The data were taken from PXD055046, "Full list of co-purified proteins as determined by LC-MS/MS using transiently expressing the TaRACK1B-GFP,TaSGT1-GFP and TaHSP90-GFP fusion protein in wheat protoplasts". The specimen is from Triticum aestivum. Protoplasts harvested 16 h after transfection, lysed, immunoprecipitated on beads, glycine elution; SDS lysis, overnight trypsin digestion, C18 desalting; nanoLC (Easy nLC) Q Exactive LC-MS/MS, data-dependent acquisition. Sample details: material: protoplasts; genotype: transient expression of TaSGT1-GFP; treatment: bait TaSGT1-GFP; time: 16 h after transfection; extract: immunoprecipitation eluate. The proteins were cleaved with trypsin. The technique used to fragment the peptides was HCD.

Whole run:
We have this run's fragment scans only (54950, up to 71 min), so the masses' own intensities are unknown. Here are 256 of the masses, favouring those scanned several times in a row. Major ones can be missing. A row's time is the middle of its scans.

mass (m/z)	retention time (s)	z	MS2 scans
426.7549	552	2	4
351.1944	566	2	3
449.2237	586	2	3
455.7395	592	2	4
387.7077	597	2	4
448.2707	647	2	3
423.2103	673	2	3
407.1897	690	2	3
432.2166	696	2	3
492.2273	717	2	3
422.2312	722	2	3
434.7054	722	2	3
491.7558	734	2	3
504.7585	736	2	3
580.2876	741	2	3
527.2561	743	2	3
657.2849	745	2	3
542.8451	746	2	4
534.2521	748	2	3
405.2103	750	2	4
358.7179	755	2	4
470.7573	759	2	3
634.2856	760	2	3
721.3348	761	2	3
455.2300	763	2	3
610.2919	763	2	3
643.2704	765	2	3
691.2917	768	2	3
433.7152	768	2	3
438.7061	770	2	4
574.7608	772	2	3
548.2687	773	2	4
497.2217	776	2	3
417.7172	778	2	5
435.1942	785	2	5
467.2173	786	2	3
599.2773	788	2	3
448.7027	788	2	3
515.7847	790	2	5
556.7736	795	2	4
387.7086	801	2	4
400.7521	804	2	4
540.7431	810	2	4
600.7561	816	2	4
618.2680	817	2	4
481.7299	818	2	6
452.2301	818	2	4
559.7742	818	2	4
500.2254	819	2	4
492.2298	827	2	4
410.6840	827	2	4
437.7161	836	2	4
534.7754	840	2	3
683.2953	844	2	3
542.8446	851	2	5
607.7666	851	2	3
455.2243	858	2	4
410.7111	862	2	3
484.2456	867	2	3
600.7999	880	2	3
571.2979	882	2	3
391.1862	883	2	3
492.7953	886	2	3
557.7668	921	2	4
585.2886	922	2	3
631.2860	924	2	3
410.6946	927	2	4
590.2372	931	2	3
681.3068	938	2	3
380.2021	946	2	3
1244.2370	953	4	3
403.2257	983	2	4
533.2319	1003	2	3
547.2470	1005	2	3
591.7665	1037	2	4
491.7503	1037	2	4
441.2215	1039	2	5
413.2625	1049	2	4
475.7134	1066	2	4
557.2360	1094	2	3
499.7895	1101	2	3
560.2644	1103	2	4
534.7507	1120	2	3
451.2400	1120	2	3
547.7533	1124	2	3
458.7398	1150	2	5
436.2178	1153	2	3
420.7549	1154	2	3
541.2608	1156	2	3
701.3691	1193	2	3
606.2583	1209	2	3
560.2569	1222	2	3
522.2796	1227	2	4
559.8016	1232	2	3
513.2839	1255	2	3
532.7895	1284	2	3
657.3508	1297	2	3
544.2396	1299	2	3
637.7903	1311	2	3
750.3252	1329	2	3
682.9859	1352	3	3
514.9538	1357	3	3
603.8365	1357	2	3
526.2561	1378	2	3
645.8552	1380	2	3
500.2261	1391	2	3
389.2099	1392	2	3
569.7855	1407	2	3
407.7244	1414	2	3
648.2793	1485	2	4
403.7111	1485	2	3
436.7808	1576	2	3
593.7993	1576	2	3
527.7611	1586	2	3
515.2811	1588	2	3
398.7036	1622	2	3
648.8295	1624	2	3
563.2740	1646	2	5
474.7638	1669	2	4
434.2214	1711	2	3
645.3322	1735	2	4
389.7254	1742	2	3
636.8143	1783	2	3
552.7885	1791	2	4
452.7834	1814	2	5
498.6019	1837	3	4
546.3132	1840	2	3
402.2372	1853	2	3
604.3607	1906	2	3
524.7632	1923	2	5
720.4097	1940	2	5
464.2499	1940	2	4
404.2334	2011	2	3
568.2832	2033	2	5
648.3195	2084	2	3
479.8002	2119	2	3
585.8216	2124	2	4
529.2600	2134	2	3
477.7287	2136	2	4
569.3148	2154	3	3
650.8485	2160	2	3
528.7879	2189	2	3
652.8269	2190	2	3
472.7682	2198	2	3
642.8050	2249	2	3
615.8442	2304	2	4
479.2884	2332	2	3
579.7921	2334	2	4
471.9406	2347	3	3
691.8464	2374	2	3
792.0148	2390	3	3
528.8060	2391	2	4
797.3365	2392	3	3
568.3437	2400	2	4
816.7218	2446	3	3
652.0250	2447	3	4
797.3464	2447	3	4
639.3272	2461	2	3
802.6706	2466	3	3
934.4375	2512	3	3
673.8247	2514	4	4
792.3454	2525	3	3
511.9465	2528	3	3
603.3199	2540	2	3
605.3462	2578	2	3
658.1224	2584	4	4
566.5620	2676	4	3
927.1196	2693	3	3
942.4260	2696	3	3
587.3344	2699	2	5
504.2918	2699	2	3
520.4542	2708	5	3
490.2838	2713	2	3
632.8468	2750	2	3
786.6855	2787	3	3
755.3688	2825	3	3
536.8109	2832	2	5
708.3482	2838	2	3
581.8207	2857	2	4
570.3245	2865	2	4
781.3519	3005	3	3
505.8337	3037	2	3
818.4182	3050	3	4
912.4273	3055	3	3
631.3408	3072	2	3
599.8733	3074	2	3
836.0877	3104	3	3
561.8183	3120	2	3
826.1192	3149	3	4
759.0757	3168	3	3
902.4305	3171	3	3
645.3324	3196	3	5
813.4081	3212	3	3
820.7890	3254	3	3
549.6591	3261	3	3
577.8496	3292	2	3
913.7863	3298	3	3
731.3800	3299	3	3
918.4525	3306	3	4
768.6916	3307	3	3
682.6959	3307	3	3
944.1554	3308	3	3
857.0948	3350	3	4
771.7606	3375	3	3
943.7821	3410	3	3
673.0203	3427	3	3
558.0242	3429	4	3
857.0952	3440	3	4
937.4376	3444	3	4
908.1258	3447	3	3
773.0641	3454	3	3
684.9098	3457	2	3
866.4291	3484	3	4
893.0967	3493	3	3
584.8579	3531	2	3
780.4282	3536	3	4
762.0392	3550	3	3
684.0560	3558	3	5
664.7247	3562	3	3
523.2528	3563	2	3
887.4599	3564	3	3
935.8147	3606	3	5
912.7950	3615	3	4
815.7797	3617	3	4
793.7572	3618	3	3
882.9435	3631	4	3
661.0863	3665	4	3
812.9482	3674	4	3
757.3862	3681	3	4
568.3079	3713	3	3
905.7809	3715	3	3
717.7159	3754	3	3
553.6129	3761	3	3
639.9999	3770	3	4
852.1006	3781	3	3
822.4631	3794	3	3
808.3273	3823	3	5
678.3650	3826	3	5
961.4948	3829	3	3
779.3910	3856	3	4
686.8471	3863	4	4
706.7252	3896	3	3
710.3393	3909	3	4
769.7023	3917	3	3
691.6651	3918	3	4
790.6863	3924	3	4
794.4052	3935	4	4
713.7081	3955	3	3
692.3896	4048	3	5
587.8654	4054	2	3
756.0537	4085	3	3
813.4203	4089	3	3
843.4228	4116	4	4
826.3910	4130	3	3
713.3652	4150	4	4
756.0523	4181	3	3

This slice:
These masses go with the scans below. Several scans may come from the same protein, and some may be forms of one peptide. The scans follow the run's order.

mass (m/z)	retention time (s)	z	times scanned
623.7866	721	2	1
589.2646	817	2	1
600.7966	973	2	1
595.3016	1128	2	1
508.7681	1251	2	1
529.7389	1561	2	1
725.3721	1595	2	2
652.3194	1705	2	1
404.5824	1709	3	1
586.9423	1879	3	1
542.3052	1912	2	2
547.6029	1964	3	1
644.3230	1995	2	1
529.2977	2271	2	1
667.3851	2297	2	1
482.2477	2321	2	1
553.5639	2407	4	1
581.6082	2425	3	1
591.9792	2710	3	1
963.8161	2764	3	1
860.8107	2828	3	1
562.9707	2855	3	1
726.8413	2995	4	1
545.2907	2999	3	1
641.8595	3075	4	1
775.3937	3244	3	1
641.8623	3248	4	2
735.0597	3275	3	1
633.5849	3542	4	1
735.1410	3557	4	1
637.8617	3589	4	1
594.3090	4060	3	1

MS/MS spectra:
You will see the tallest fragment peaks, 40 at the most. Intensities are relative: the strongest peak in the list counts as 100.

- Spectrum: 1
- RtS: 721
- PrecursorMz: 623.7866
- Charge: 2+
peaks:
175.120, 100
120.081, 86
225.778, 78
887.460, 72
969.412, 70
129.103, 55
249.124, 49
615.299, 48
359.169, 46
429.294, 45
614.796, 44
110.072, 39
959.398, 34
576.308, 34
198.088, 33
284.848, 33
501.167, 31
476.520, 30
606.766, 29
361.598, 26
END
Labelled peaks: nothing assigned
ID: unassigned

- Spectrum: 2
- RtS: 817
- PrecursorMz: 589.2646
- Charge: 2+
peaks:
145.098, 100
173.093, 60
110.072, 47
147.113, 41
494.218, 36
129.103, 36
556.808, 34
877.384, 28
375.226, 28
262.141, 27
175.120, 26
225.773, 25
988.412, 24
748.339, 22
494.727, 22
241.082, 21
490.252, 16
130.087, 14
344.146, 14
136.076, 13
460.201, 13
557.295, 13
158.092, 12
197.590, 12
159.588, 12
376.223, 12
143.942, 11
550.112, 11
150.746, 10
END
Labelled peaks: {"147.11": "y1", "262.14": "y2", "375.23": "y3", "490.25": "y4", "748.34": "y6", "877.38": "y7", "173.09": "b2", "129.10": "y1-18", "130.09": "y1-17", "988.41": "y8-17", "494.22": "y8-18^2", "145.10": "a2", "344.15": "internal-DLD"}
ID: TAQEEEDLDK (confident)
From: Eukaryotic translation initiation factor 5B (A0A3B6A2K0)

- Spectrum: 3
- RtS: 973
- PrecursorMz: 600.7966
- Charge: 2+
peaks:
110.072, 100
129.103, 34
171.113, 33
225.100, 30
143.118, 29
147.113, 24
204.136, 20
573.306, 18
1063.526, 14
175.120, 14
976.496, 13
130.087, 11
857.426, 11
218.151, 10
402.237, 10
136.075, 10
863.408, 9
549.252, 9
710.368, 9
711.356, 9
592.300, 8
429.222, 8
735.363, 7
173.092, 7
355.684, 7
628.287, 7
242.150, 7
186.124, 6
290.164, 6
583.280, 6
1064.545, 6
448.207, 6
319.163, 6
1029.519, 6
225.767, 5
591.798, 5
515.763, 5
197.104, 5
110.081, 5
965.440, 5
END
Labelled peaks: {"147.11": "y1", "204.14": "y2", "319.16": "y3", "448.21": "y4", "549.25": "y5", "735.36": "y7", "863.41": "y9", "976.50": "y10", "1063.53": "y11", "225.10": "b2", "129.10": "y1-18", "130.09": "y1-17", "186.12": "y2-18", "197.10": "a2", "591.80": "precursor-18^2", "143.12": "internal-LG-28", "171.11": "internal-LG", "242.15": "internal-LGA", "110.07": "Imm-H", "592.30": "precursor-18^2+i"}
ID: HSLGASVTEDGK (confident)
From: Prolyl endopeptidase (LOC123136149, A0A3B6PI16)

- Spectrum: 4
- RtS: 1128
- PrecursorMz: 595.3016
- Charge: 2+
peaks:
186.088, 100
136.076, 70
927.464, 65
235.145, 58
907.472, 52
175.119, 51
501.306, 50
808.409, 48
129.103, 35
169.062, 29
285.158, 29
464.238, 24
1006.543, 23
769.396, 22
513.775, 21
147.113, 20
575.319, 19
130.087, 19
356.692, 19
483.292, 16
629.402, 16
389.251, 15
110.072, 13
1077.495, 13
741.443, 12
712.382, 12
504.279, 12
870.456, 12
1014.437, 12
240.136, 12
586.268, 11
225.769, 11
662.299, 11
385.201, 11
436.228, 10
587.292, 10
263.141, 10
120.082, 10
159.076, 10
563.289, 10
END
Labelled peaks: {"175.12": "y1", "389.25": "y3", "504.28": "y4", "575.32": "y5", "712.38": "y6", "356.69": "y6^2", "769.40": "y7", "385.20": "y7^2", "870.46": "y8", "927.46": "y9", "464.24": "y9^2", "513.78": "y10^2", "263.14": "b2", "235.15": "a2", "159.08": "internal-GT", "110.07": "Imm-H", "136.08": "Imm-Y"}
ID: YVGTGHADLTR (confident)
From: Splicing factor subunit (LOC123182894, A0A1D5RQY5)

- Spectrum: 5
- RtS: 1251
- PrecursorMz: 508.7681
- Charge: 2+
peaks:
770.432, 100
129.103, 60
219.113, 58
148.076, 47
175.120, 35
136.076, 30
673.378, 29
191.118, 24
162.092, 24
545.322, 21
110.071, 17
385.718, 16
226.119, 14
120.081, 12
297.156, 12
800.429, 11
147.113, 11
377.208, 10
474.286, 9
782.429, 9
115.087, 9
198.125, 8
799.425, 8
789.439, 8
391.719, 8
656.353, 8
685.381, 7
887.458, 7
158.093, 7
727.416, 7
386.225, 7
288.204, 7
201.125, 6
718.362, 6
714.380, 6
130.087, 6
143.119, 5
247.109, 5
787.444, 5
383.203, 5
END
Labelled peaks: nothing assigned
ID: unassigned

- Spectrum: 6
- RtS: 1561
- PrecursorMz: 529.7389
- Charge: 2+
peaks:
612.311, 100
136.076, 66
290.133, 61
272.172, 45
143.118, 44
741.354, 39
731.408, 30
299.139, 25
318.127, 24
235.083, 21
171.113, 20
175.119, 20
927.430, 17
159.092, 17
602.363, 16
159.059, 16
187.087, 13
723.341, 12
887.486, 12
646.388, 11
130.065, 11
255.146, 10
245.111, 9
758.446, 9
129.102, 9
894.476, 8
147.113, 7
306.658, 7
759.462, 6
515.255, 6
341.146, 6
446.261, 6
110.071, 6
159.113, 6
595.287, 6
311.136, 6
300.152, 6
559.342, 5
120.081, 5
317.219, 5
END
Labelled peaks: {"175.12": "y1", "272.17": "y2", "515.26": "y4", "612.31": "y5", "306.66": "y5^2", "741.35": "y6", "927.43": "y7", "318.13": "b2", "255.15": "y2-17", "595.29": "y5-17", "723.34": "y6-18", "290.13": "a2", "341.15": "internal-EPN", "159.09": "Imm-W"}
ID: MWEPNEPR (confident)
From: CobW C-terminal domain-containing protein (CFC21_089892, A0A9R1INC6)

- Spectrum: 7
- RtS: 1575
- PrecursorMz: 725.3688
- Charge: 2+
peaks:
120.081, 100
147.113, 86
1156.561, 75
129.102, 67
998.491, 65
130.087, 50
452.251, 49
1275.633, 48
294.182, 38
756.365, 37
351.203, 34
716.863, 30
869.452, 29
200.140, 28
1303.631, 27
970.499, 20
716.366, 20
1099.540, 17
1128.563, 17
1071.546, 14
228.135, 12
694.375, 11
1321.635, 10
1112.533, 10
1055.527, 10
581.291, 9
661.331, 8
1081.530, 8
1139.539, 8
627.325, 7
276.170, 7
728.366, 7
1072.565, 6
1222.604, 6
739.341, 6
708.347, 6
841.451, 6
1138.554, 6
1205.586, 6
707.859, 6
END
Labelled peaks: {"147.11": "y1", "294.18": "y2", "351.20": "y3", "452.25": "y4", "581.29": "y5", "694.38": "y6", "1222.60": "y10", "228.14": "b2", "627.33": "b5", "756.37": "b6", "869.45": "b7", "998.49": "b8", "1099.54": "b9", "1156.56": "b10", "1303.63": "b11", "129.10": "y1-18", "130.09": "y1-17", "276.17": "y2-18", "1205.59": "y10-17", "739.34": "b6-17", "1081.53": "b9-18", "1138.55": "b10-18", "1139.54": "b10-17", "200.14": "a2", "728.37": "a6", "841.45": "a7", "970.50": "a8", "1071.55": "a9", "1128.56": "a10", "1275.63": "a11", "716.37": "precursor-18^2", "716.86": "precursor-17^2", "120.08": "Imm-F"}
ID: NLNREELETGFK (confident)
From: CobW C-terminal domain-containing protein (CFC21_089892, A0A9R1INC6)

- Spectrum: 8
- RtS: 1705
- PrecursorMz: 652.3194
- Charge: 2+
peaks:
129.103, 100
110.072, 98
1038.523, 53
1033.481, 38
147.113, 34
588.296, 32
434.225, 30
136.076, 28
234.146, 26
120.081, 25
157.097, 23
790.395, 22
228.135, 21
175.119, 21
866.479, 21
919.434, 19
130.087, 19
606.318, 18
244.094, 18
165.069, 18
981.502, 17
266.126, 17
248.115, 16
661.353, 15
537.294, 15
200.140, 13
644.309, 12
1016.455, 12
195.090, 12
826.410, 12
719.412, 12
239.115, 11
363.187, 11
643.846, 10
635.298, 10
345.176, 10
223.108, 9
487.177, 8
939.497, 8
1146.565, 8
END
Labelled peaks: {"147.11": "y1", "129.10": "y1-18", "130.09": "y1-17", "136.08": "Imm-Y"}
ID: M[Oxidation]QGVNTALYYK (tentative); QDETPALDVTSK (doubtful)
Different peptides fit this precursor.
From: Eukaryotic translation initiation factor 5B (A0A3B6A2K0), if the peptide is right

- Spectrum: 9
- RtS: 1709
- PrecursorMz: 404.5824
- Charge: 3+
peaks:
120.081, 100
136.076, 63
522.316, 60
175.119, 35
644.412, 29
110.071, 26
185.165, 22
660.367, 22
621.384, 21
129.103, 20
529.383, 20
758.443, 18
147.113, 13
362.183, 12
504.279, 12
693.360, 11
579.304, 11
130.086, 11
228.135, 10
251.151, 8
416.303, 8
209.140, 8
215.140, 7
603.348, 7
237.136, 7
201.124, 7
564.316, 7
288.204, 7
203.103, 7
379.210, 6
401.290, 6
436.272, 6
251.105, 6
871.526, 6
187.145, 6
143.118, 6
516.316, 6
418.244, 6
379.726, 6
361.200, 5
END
Labelled peaks: {"175.12": "y1", "288.20": "y2", "522.32": "y4", "621.38": "y5", "758.44": "y6", "379.73": "y6^2", "871.53": "y7", "436.27": "y7^2", "185.17": "a2", "379.21": "internal-QLH", "110.07": "Imm-H"}
ID: IVQLHVPHIR (confident)
From: Malvidin galactosylase UGT88C3 (A0A3B6RED2)

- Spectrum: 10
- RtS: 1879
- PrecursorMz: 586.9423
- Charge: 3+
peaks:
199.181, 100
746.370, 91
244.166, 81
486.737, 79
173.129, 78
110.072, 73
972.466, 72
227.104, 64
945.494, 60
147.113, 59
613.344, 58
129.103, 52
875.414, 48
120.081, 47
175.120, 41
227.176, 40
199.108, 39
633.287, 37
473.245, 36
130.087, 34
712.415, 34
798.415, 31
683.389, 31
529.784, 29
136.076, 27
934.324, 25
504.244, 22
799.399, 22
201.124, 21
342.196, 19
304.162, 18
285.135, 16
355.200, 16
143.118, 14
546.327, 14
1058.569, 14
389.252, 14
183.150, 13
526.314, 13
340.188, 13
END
Labelled peaks: {"175.12": "y1", "389.25": "y3", "526.31": "y4", "613.34": "y5", "712.42": "y6", "285.14": "b2", "934.32": "b7", "110.07": "Imm-H", "120.08": "Imm-F"}
ID: HFEM[Oxidation]EDELVSHITR (confident)
From: Eukaryotic translation initiation factor 5B (A0A3B6A2K0)
Likely also present: SLPELEAEER/2 at m/z 586.79, with b2 201.12, y2 304.16, y4 504.24, y5 633.29, y6 746.37, y7 875.41, y8 972.47

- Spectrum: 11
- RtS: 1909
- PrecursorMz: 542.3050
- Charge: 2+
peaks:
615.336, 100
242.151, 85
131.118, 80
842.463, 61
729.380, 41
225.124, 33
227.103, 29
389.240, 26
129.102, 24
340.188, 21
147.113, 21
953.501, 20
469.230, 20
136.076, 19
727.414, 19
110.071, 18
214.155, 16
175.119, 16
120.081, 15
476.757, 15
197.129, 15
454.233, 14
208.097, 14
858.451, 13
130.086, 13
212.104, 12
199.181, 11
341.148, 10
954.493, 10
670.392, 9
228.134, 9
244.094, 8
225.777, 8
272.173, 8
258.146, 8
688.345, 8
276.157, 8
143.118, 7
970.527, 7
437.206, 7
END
Labelled peaks: {"147.11": "y1", "276.16": "y2", "389.24": "y3", "615.34": "y5", "729.38": "y6", "842.46": "y7", "970.53": "y8", "242.15": "b2", "129.10": "y1-18", "130.09": "y1-17", "258.15": "y2-18", "953.50": "y8-17", "476.76": "y8-18^2", "225.12": "b2-17", "214.16": "a2", "212.10": "internal-NP", "227.10": "internal-PE", "228.13": "internal-IN", "340.19": "internal-PEL", "341.15": "internal-NPE", "454.23": "internal-INPE", "469.23": "internal-PELE"}
ID: LQINPELEK (leaning); IQINPELEK (doubtful)
Leucine and isoleucine cannot be told apart here.
From: Formate dehydrogenase, mitochondrial (CFC21_102315, A0A9R1MJB3)

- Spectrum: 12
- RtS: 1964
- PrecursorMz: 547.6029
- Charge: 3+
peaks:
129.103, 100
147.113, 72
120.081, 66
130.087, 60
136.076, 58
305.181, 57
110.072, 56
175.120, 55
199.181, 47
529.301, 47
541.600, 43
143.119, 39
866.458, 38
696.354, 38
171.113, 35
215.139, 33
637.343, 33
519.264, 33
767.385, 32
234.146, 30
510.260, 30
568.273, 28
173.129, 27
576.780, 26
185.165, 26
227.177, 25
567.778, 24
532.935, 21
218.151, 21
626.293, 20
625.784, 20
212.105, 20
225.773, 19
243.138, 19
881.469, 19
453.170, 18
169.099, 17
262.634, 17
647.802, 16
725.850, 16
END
Labelled peaks: nothing assigned
ID: no reliable match

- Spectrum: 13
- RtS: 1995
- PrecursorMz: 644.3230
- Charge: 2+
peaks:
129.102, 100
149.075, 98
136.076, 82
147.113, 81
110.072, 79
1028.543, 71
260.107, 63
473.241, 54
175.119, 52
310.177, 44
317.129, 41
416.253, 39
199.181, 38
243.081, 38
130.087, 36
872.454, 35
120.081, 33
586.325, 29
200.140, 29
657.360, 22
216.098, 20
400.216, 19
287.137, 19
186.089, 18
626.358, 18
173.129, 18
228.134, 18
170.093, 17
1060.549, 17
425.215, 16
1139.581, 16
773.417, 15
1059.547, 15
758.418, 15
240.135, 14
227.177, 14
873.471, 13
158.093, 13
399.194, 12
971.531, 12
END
Labelled peaks: {"147.11": "y1", "310.18": "y2", "473.24": "y3", "586.33": "y4", "657.36": "y5", "758.42": "y6", "872.45": "y7", "971.53": "y8", "1028.54": "y9", "260.11": "b2", "317.13": "b3", "129.10": "y1-18", "130.09": "y1-17", "1139.58": "y10-17", "243.08": "b2-17", "158.09": "internal-QG-28", "186.09": "internal-QG", "216.10": "internal-NT", "287.14": "internal-NTA", "136.08": "Imm-Y"}
ID: MQGVNTALYYK (confident)
From: Eukaryotic translation initiation factor 5B (A0A3B6A2K0)

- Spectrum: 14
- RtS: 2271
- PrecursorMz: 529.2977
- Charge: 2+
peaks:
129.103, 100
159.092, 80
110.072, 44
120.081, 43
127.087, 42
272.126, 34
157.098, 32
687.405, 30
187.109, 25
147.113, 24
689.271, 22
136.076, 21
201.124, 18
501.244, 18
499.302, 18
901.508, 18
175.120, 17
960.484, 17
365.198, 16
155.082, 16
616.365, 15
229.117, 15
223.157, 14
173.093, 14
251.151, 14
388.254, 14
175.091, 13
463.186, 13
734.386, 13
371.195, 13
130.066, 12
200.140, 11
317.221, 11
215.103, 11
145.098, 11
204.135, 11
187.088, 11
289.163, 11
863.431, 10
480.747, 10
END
Labelled peaks: {"147.11": "y1", "204.14": "y2", "317.22": "y3", "388.25": "y4", "616.37": "y6", "687.41": "y7", "901.51": "y9", "157.10": "b2", "272.13": "b3", "371.20": "b4", "187.11": "y2-17", "129.10": "a2"}
ID: GVDVAVEALGK (confident)
From: Enoyl reductase (ER) domain-containing protein (LOC123164177, A0A3B6TL94)

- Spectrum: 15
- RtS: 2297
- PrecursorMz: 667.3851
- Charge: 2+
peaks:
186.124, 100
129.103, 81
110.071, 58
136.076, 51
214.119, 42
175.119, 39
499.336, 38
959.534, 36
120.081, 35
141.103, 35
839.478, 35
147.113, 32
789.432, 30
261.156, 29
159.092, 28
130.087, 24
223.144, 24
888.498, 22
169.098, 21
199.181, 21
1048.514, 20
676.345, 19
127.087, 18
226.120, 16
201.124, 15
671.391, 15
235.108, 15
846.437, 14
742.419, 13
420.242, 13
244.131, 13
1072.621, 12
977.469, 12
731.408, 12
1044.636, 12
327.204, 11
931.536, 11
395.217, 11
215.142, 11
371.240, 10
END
Labelled peaks: {"147.11": "y1", "261.16": "y2", "676.35": "b6", "789.43": "b7", "395.22": "b7^2", "888.50": "b8", "959.53": "b9", "1072.62": "b10", "129.10": "y1-18", "130.09": "y1-17", "244.13": "y2-17", "931.54": "a9", "120.08": "Imm-F"}
ID: SRDAVFIVALNK via the M+1 peak (confident)
From: Eukaryotic translation initiation factor 5B (A0A3B6A2K0)

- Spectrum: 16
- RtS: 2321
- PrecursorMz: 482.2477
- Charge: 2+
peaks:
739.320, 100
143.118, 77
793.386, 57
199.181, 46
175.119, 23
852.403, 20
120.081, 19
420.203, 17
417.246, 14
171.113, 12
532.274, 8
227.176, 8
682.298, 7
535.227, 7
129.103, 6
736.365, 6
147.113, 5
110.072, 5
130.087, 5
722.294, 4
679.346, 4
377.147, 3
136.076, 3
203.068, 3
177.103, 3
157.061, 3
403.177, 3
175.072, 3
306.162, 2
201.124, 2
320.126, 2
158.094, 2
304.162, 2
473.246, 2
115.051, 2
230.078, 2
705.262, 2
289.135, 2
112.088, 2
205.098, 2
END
Labelled peaks: {"175.12": "y1", "304.16": "y2", "417.25": "y3", "532.27": "y4", "679.35": "y5", "736.37": "y6", "793.39": "y7", "171.11": "b2", "158.09": "y1-17", "143.12": "a2", "473.25": "precursor-18^2", "115.05": "internal-GG", "177.10": "internal-GF-28", "205.10": "internal-GF", "320.13": "internal-GFD", "377.15": "internal-GGFD", "112.09": "Imm-R-17", "120.08": "Imm-F"}
ID: GIGGFDLER (confident)
From: CobW C-terminal domain-containing protein (CFC21_089892, A0A9R1INC6)

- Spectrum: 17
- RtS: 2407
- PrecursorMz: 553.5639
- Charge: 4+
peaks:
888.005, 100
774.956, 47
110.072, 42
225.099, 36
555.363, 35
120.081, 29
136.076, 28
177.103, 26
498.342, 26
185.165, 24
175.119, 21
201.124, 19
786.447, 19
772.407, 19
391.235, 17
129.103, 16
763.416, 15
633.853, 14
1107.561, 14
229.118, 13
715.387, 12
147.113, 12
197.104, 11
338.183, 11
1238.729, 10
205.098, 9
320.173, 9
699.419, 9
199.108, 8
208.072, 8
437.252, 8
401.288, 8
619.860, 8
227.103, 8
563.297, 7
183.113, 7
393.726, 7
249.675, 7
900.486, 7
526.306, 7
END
Labelled peaks: {"175.12": "y1", "401.29": "y3", "498.34": "y4", "249.68": "y4^2", "555.36": "y5", "1238.73": "y11", "774.96": "y14^2", "888.01": "y16^2", "437.25": "b4", "633.85": "b12^2", "715.39": "b13^2", "772.41": "b14^2", "185.17": "a2", "183.11": "internal-LS-18", "197.10": "internal-SH-28", "199.11": "internal-PE-28", "201.12": "internal-LS", "225.10": "internal-SH", "227.10": "internal-PE", "320.17": "internal-LSH-18", "338.18": "internal-LSH", "110.07": "Imm-H", "136.08": "Imm-Y"}
ID: VLSHPEPGRPPVYNIGPLIR (confident)
From: a variant or close relative of Hydroquinone glucosyltransferase, putative, expressed (HGT_1, A0A9R1JR98)

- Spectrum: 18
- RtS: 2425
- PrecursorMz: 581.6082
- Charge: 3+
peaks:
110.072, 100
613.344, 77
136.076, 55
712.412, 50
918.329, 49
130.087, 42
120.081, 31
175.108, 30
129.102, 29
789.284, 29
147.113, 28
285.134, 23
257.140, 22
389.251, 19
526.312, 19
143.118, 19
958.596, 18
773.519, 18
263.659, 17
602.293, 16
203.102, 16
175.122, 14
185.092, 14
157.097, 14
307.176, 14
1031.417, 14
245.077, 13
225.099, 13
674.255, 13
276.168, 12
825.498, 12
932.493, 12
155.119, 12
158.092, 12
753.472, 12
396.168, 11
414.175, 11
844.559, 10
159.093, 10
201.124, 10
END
Compared with scan 10, this peptide measures about 16.00 Da lighter. Shared peaks include that scan's b2, y1, y3, y4, y5 and y6. Moved by the same mass: that scan's b7 to 918.33.
Labelled peaks: {"175.12": "y1", "276.17": "y2", "389.25": "y3", "526.31": "y4", "263.66": "y4^2", "613.34": "y5", "307.18": "y5^2", "712.41": "y6", "825.50": "y7", "285.13": "b2", "414.18": "b3", "674.26": "b5", "789.28": "b6", "918.33": "b7", "1031.42": "b8", "158.09": "y1-17", "396.17": "b3-18", "257.14": "a2", "225.10": "internal-SH", "245.08": "internal-ED", "110.07": "Imm-H", "120.08": "Imm-F"}
ID: HFEMEDELVSHITR (confident)
From: Eukaryotic translation initiation factor 5B (A0A3B6A2K0)

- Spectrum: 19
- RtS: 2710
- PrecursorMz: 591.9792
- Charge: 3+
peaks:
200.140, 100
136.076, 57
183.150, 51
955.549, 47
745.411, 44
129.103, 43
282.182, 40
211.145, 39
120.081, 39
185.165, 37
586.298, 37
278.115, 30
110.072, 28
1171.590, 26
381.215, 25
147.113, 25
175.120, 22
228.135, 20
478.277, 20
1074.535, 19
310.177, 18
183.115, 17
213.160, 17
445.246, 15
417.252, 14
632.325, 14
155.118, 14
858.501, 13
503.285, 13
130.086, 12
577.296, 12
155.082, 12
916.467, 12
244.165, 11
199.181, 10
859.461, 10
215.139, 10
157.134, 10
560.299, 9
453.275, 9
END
Labelled peaks: {"175.12": "y1", "560.30": "y4", "916.47": "y8", "1074.54": "y10", "1171.59": "y11", "586.30": "y11^2", "213.16": "b2", "577.30": "y11-18^2", "185.17": "a2", "110.07": "Imm-H", "120.08": "Imm-F", "136.08": "Imm-Y"}
ID: LVYNLPGTGGELHFTR (fairly confident)
From: Structural maintenance of chromosomes protein (LOC123167096, A0A3B6TK06)

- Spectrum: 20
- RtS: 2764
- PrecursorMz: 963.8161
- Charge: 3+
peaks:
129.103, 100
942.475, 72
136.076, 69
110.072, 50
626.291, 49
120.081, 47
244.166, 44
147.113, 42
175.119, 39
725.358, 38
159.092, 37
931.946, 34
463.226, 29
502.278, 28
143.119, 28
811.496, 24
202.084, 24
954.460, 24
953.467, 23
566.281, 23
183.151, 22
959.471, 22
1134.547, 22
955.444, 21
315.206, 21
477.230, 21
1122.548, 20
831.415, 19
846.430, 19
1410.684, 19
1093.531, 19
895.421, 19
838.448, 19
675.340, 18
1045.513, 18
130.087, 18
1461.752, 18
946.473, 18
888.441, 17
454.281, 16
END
Labelled peaks: {"147.11": "y1", "454.28": "y4", "811.50": "y7", "888.44": "b9", "959.47": "b10", "1122.55": "b11", "675.34": "b13^2", "129.10": "y1-18", "130.09": "y1-17", "1410.68": "y12-17", "110.07": "Imm-H", "120.08": "Imm-F", "136.08": "Imm-Y"}
ID: SHTHPLGGTAYLNLENEDEPFLHGIK (fairly confident)
From: Structural maintenance of chromosomes protein (LOC123167096, A0A3B6TK06)

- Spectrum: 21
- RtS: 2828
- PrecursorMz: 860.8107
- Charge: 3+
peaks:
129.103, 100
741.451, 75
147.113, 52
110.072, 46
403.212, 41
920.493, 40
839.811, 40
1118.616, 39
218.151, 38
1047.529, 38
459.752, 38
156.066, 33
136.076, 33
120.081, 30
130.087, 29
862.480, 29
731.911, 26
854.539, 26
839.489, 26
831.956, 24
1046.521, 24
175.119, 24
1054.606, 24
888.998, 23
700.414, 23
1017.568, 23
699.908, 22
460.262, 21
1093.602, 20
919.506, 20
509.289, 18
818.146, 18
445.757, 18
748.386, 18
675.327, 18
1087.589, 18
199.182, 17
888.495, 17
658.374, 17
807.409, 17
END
Labelled peaks: {"147.11": "y1", "218.15": "y2", "741.45": "y7", "854.54": "y8", "731.91": "y14^2", "658.37": "b6", "403.21": "b7^2", "459.75": "b8^2", "1017.57": "b9", "509.29": "b9^2", "1118.62": "b10", "807.41": "b15^2", "920.49": "b17^2", "129.10": "y1-18", "130.09": "y1-17", "699.91": "y14-64^2", "110.07": "Imm-H", "700.41": "y14-64^2+i"}
ID: RPPHVAM[Oxidation]LVTPGM[Oxidation]GHLIPLAELAK (fairly confident)
From: Hydroquinone glucosyltransferase, putative, expressed (HGT_1, A0A9R1JR98)

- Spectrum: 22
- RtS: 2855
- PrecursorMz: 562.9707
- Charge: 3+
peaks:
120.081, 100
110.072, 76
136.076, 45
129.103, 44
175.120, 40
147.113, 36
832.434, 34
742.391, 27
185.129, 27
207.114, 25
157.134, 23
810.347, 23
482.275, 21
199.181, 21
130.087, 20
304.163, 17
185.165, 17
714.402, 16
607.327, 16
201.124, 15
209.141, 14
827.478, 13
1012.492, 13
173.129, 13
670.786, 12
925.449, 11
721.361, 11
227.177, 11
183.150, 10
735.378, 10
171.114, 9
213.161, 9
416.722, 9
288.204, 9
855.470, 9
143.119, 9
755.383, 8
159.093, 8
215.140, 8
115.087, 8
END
Labelled peaks: {"175.12": "y1", "304.16": "y2", "607.33": "y5", "735.38": "y6", "832.43": "y7", "416.72": "y7^2", "482.28": "b4", "742.39": "b6", "855.47": "b7", "827.48": "a7", "120.08": "Imm-F", "136.08": "Imm-Y"}
ID: RDPLPYLPQGFVER (confident)
From: Hydroquinone glucosyltransferase, putative, expressed (HGT_1, A0A9R1JR98)

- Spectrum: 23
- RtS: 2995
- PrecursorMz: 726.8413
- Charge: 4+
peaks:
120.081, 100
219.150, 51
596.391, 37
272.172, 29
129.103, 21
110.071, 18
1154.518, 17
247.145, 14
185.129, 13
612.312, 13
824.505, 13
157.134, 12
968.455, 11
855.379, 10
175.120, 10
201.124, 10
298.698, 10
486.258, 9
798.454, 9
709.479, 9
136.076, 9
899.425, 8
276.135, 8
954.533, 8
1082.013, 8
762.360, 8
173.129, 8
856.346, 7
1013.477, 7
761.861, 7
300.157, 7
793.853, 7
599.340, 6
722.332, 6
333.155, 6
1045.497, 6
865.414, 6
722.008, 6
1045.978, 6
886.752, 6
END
Compared with scan 6, this peptide measures about 1845.87 Da heavier. The peaks in common include that scan's y1, y2 and y5.
Labelled peaks: {"175.12": "y1", "272.17": "y2", "612.31": "y5", "793.85": "y13^2", "886.75": "y22^3", "247.15": "b2", "722.01": "b18^3", "761.86": "y13-64^2", "219.15": "a2", "276.14": "internal-FQ", "333.16": "internal-FQG", "110.07": "Imm-H", "120.08": "Imm-F", "762.36": "y13-64^2+i"}
ID: FVFQGVHDIFQGSPDRM[Oxidation]WEPNEPR (fairly confident)
From: CobW C-terminal domain-containing protein (CFC21_089892, A0A9R1INC6)

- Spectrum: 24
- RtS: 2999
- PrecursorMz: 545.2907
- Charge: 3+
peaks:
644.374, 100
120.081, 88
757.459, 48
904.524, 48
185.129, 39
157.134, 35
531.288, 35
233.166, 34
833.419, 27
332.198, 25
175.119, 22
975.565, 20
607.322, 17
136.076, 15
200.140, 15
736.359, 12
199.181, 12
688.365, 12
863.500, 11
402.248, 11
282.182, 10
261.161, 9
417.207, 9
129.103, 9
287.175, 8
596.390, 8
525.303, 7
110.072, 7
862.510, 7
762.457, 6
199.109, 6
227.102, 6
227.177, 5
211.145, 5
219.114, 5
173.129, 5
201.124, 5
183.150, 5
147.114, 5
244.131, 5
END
Labelled peaks: {"175.12": "y1", "607.32": "y5", "736.36": "y6", "833.42": "y7", "417.21": "y7^2", "244.13": "b2", "525.30": "b5", "688.37": "b6", "227.10": "b2-17", "282.18": "internal-PLA", "120.08": "Imm-F", "136.08": "Imm-Y"}
ID: KDPLAYLPEGFVER (confident)
From: a variant or close relative of Hydroquinone glucosyltransferase, putative, expressed (HGT_1, A0A9R1JR98)
Likely also present: LAFILEQVR/2 at m/z 544.83, with b2 185.13, b3 332.20, y3 402.25, y4 531.29, y5 644.37, y6 757.46, y7 904.52, y8 975.57

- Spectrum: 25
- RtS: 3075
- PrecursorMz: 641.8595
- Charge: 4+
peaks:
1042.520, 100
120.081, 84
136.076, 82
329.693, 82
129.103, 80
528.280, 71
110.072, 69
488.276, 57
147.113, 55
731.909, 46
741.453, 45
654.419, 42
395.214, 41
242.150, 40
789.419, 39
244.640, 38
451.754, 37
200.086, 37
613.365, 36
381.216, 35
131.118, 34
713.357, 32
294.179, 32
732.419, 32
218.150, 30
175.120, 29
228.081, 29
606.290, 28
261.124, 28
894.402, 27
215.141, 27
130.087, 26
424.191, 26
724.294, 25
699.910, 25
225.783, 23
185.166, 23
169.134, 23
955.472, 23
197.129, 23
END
Against scan 21, this peptide measures about 16.00 Da lighter. The peaks in common include scan 21's y1, y2, y7 and y14^2. Moved by the same mass, divided by the ion's charge: scan 21's b7^2 to 395.21, b8^2 to 451.75.
Labelled peaks: {"147.11": "y1", "218.15": "y2", "741.45": "y7", "731.91": "y14^2", "488.28": "b4", "244.64": "b4^2", "294.18": "b5^2", "329.69": "b6^2", "789.42": "b7", "395.21": "b7^2", "451.75": "b8^2", "129.10": "y1-18", "130.09": "y1-17", "699.91": "y14-64^2", "110.07": "Imm-H"}
ID: RPPHVAMLVTPGM[Oxidation]GHLIPLAELAK (fairly confident)
From: Hydroquinone glucosyltransferase, putative, expressed (HGT_1, A0A9R1JR98)

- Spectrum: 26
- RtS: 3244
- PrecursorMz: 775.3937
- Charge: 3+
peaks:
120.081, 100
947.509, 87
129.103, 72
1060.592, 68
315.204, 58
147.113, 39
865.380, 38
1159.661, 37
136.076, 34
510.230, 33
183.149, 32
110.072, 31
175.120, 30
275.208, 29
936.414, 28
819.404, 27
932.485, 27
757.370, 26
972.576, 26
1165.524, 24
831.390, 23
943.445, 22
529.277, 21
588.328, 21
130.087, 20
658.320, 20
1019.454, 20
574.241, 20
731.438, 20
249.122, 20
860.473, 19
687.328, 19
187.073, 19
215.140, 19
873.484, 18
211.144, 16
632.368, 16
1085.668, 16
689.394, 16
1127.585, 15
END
Labelled peaks: {"175.12": "y1", "529.28": "y5", "658.32": "y6", "757.37": "y7", "943.45": "y9", "819.40": "b7", "932.49": "b8", "687.33": "y13-17^2", "1127.59": "b10-18", "120.08": "Imm-F", "136.08": "Imm-Y"}
ID: YRDAEAILVNSFDAVEPDAAR via the M+2 peak (leaning); YRDAEAILVN[Deamidated]SFDAVEPDAAR via the M+1 peak (doubtful)
A deamidated peptide is hard to tell from a heavier isotope of the unmodified one.
From: Hydroquinone glucosyltransferase, putative, expressed (HGT_1, A0A9R1JR98), if the peptide is right

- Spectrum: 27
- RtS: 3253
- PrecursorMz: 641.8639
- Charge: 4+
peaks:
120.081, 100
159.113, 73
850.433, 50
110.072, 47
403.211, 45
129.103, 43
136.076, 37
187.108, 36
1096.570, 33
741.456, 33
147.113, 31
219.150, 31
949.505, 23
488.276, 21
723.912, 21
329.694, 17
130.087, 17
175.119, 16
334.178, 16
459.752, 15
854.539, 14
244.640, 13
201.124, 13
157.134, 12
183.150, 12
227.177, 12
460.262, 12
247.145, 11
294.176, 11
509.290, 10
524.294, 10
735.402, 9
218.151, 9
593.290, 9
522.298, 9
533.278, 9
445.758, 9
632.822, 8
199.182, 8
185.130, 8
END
The same precursor as scan 25, but 3 min later. A modification may sit on another residue here, which would move the fragments between the two sites. Recurring here: that scan's b4, b4^2, b5^2, b6^2, y1, y2 and y7.
Labelled peaks: {"147.11": "y1", "218.15": "y2", "741.46": "y7", "854.54": "y8", "723.91": "y14^2", "488.28": "b4", "244.64": "b4^2", "294.18": "b5^2", "329.69": "b6^2", "403.21": "b7^2", "459.75": "b8^2", "509.29": "b9^2", "533.28": "b15^3", "129.10": "y1-18", "130.09": "y1-17", "201.12": "y2-17", "593.29": "internal-PGMGHL", "110.07": "Imm-H"}
ID: RPPHVAM[Oxidation]LVTPGMGHLIPLAELAK (fairly confident)
From: Hydroquinone glucosyltransferase, putative, expressed (HGT_1, A0A9R1JR98)
Likely also present: SVFVDNVDFLK/2 at m/z 641.84, with b2 187.11, b3 334.18, y4 522.30, y6 735.40, y7 850.43, y8 949.51, y9 1096.57

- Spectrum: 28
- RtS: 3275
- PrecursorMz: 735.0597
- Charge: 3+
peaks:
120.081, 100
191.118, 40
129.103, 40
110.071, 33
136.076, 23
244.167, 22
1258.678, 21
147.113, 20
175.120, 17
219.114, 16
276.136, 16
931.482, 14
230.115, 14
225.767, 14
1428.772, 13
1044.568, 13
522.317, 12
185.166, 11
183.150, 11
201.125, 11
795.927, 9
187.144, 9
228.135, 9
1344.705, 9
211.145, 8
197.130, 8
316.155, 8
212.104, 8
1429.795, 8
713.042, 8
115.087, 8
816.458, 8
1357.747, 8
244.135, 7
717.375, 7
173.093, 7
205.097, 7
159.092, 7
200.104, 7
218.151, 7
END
Labelled peaks: {"147.11": "y1", "218.15": "y2", "816.46": "y7", "931.48": "y8", "1044.57": "y9", "1258.68": "y11", "1357.75": "y12", "1428.77": "y13", "219.11": "b2", "276.14": "b3", "129.10": "y1-18", "201.13": "y2-17", "191.12": "a2", "205.10": "internal-FG", "316.16": "internal-SEV", "120.08": "Imm-F"}
ID: AFGASEVIAVDVLDDKLQNAK (confident)
From: Enoyl reductase (ER) domain-containing protein (LOC123164177, A0A3B6TL94)

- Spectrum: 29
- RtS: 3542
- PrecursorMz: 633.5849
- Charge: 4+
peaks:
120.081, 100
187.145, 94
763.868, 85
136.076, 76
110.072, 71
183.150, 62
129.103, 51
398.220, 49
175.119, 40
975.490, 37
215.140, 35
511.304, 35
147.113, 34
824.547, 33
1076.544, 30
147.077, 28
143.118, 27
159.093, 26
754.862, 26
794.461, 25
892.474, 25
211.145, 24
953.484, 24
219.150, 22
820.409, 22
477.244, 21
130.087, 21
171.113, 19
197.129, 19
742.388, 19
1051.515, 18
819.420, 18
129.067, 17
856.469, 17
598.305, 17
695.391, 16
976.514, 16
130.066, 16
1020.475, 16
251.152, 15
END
Labelled peaks: {"175.12": "y1", "975.49": "y8", "1076.54": "y9", "763.87": "y13^2", "820.41": "y14^2", "398.22": "b3", "511.30": "b4", "695.39": "b6", "794.46": "b7", "856.47": "b16^2", "598.31": "y10-18^2", "754.86": "y13-18^2", "953.48": "y17-17^2", "976.51": "b18-18^2", "183.15": "internal-LP-28", "197.13": "internal-VP", "211.15": "internal-LP", "251.15": "internal-LH", "110.07": "Imm-H", "120.08": "Imm-F", "159.09": "Imm-W"}
ID: FLHLPSVPLPTDHTGVEEWISR via the M+1 peak (fairly confident)
From: Malvidin galactosylase UGT88C3 (A0A3B6RED2)

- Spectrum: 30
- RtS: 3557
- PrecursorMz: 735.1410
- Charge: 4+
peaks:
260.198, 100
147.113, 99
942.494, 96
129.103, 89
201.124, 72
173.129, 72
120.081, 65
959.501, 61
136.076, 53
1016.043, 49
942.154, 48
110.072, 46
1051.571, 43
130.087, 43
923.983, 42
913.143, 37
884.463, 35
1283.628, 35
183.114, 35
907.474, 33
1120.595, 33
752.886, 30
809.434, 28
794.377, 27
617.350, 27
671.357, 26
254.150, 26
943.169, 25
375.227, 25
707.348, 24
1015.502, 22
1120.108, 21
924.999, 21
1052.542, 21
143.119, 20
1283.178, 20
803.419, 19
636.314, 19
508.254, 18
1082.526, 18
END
Labelled peaks: {"147.11": "y1", "260.20": "y2", "375.23": "y3", "617.35": "y5", "803.42": "y7", "1015.50": "y9", "508.25": "y9^2", "671.36": "y12^2", "752.89": "y13^2", "809.43": "y14^2", "923.98": "y17^2", "959.50": "y18^2", "1016.04": "y19^2", "1051.57": "y20^2", "1120.11": "y21^2", "913.14": "y26^3", "942.15": "y27^3", "201.12": "b2", "907.47": "b9", "129.10": "y1-18", "130.09": "y1-17", "183.11": "b2-18", "254.15": "b3-18", "173.13": "a2", "110.07": "Imm-H", "136.08": "Imm-Y", "942.49": "y27^3+i"}
ID: ISAQGLEHAIAGTALYAVRPDADIEDLK (confident)
From: Eukaryotic translation initiation factor 5B (A0A3B6A2K0)

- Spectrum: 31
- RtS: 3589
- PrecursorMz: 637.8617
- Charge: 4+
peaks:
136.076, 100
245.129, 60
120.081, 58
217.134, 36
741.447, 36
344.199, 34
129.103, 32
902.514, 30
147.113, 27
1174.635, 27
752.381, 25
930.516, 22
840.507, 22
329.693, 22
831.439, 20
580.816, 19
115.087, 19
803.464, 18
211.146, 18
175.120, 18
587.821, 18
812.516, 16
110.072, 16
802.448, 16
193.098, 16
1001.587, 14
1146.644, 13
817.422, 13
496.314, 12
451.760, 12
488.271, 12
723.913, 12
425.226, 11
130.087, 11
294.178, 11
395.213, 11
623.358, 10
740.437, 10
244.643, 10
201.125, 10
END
Compared with scan 25, the neutral mass is about 15.99 Da lighter. Recurring here: scan 25's b4, b4^2, b5^2, b6^2, b7^2, b8^2, y1 and y7. Moved by the same mass, divided by the ion's charge: that scan's y14^2 to 723.91.
Labelled peaks: {"147.11": "y1", "741.45": "y7", "723.91": "y14^2", "488.27": "b4", "244.64": "b4^2", "294.18": "b5^2", "329.69": "b6^2", "395.21": "b7^2", "902.51": "b8", "451.76": "b8^2", "1001.59": "b9", "129.10": "y1-18", "130.09": "y1-17", "201.13": "y2-17", "344.20": "internal-MLV", "110.07": "Imm-H"}
ID: RPPHVAMLVTPGMGHLIPLAELAK (fairly confident)
From: Hydroquinone glucosyltransferase, putative, expressed (HGT_1, A0A9R1JR98)

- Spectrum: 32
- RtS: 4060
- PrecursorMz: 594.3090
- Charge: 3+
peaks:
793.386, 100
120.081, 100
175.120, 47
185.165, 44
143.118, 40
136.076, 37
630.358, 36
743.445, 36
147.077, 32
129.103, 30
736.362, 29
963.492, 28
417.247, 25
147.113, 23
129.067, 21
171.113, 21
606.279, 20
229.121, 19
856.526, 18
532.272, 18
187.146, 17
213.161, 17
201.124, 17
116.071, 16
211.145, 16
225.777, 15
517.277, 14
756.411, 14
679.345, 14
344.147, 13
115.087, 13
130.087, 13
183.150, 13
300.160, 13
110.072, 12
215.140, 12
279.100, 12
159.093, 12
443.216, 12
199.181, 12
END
Relative to scan 16, this peptide measures about 817.42 Da heavier. Recurring here: scan 16's y1, y3, y4, y5, y6 and y7.
Labelled peaks: {"175.12": "y1", "417.25": "y3", "532.27": "y4", "679.35": "y5", "736.36": "y6", "793.39": "y7", "963.49": "y9", "443.22": "b4", "606.28": "b5", "143.12": "internal-LG-28", "171.11": "internal-LG", "185.17": "internal-VL-28", "201.12": "internal-DL-28", "213.16": "internal-VL", "229.12": "internal-DL", "279.10": "internal-DY", "344.15": "internal-DLD", "120.08": "Imm-F", "136.08": "Imm-Y"}
ID: VDLDYVLGIGGFDLER (confident)
From: CobW C-terminal domain-containing protein (CFC21_089892, A0A9R1INC6)

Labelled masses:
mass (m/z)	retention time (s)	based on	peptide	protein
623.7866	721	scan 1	unassigned	-
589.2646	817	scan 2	TAQEEEDLDK	Eukaryotic translation initiation factor 5B (A0A3B6A2K0)
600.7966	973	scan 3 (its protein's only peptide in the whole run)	HSLGASVTEDGK	Prolyl endopeptidase (A0A3B6PI16) (rests on one peptide)
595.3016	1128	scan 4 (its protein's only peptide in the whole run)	YVGTGHADLTR	Splicing factor subunit (A0A1D5RQY5) (rests on one peptide)
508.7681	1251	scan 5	unassigned	-
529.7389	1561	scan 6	MWEPNEPR	CobW C-terminal domain-containing protein (A0A9R1INC6)
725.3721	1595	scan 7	NLNREELETGFK	CobW C-terminal domain-containing protein (A0A9R1INC6)
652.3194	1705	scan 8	M[Oxidation]QGVNTALYYK (uncertain)	Eukaryotic translation initiation factor 5B (A0A3B6A2K0), if the peptide is right
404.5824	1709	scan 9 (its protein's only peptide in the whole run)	IVQLHVPHIR	Malvidin galactosylase UGT88C3 (A0A3B6RED2) (rests on one peptide)
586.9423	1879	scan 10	HFEM[Oxidation]EDELVSHITR	Eukaryotic translation initiation factor 5B (A0A3B6A2K0)
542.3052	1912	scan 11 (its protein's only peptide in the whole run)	LQINPELEK (I or L uncertain)	Formate dehydrogenase, mitochondrial (A0A9R1MJB3) (rests on one peptide)
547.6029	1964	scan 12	unassigned	-
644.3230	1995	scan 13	MQGVNTALYYK	Eukaryotic translation initiation factor 5B (A0A3B6A2K0)
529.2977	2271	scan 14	GVDVAVEALGK	Enoyl reductase (ER) domain-containing protein (A0A3B6TL94)
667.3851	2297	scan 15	SRDAVFIVALNK via the M+1 peak	Eukaryotic translation initiation factor 5B (A0A3B6A2K0)
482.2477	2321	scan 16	GIGGFDLER	CobW C-terminal domain-containing protein (A0A9R1INC6)
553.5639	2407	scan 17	VLSHPEPGRPPVYNIGPLIR	a variant or close relative of Hydroquinone glucosyltransferase, putative, expressed (A0A9R1JR98)
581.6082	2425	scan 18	HFEMEDELVSHITR	Eukaryotic translation initiation factor 5B (A0A3B6A2K0)
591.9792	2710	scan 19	LVYNLPGTGGELHFTR	Structural maintenance of chromosomes protein (A0A3B6TK06)
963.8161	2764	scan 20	SHTHPLGGTAYLNLENEDEPFLHGIK	Structural maintenance of chromosomes protein (A0A3B6TK06)
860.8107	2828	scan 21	RPPHVAM[Oxidation]LVTPGM[Oxidation]GHLIPLAELAK	Hydroquinone glucosyltransferase, putative, expressed (A0A9R1JR98)
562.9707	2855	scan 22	RDPLPYLPQGFVER	Hydroquinone glucosyltransferase, putative, expressed (A0A9R1JR98)
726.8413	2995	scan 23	FVFQGVHDIFQGSPDRM[Oxidation]WEPNEPR	CobW C-terminal domain-containing protein (A0A9R1INC6)
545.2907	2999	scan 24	KDPLAYLPEGFVER	a variant or close relative of Hydroquinone glucosyltransferase, putative, expressed (A0A9R1JR98)
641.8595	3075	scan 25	RPPHVAMLVTPGM[Oxidation]GHLIPLAELAK	Hydroquinone glucosyltransferase, putative, expressed (A0A9R1JR98)
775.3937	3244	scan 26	YRDAEAILVNSFDAVEPDAAR via the M+2 peak (uncertain)	Hydroquinone glucosyltransferase, putative, expressed (A0A9R1JR98), if the peptide is right
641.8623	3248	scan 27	RPPHVAM[Oxidation]LVTPGMGHLIPLAELAK	Hydroquinone glucosyltransferase, putative, expressed (A0A9R1JR98)
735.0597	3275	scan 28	AFGASEVIAVDVLDDKLQNAK	Enoyl reductase (ER) domain-containing protein (A0A3B6TL94)
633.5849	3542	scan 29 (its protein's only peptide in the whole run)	FLHLPSVPLPTDHTGVEEWISR via the M+1 peak	Malvidin galactosylase UGT88C3 (A0A3B6RED2) (rests on one peptide)
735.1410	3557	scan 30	ISAQGLEHAIAGTALYAVRPDADIEDLK	Eukaryotic translation initiation factor 5B (A0A3B6A2K0)
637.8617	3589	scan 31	RPPHVAMLVTPGMGHLIPLAELAK	Hydroquinone glucosyltransferase, putative, expressed (A0A9R1JR98)
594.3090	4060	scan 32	VDLDYVLGIGGFDLER	CobW C-terminal domain-containing protein (A0A9R1INC6)

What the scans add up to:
- Scans 2, 10, 13, 15, 18 and 30: 5 peptides of Eukaryotic translation initiation factor 5B (A0A3B6A2K0). These scans cover residues 404-413, 898-909, 981-991, 1114-1141 and 1359-1372 of its 1404 residues. Scan 8 may belong here too.
- Scans 6, 7, 16, 23 and 32: 5 peptides of CobW C-terminal domain-containing protein (CFC21_089892, A0A9R1INC6). These scans cover residues 306-321, 423-446 and 456-467 of its 472 residues.
- Scans 9 and 29: 2 peptides of Malvidin galactosylase UGT88C3 (A0A3B6RED2). These scans cover residues 73-104 of its 495 residues.
- Scans 14 and 28: 2 peptides of Enoyl reductase (ER) domain-containing protein (LOC123164177, A0A3B6TL94). These scans cover residues 255-275 and 302-312 of its 415 residues.
- Scans 17, 21, 22, 24, 25, 27 and 31: 4 peptides of Hydroquinone glucosyltransferase, putative, expressed (HGT_1, A0A9R1JR98) or of its close relatives. Scan 26 may belong here too.
- Scans 19 and 20: 2 peptides of Structural maintenance of chromosomes protein (LOC123167096, A0A3B6TK06). These scans cover residues 99-114 and 1092-1117 of its 1242 residues.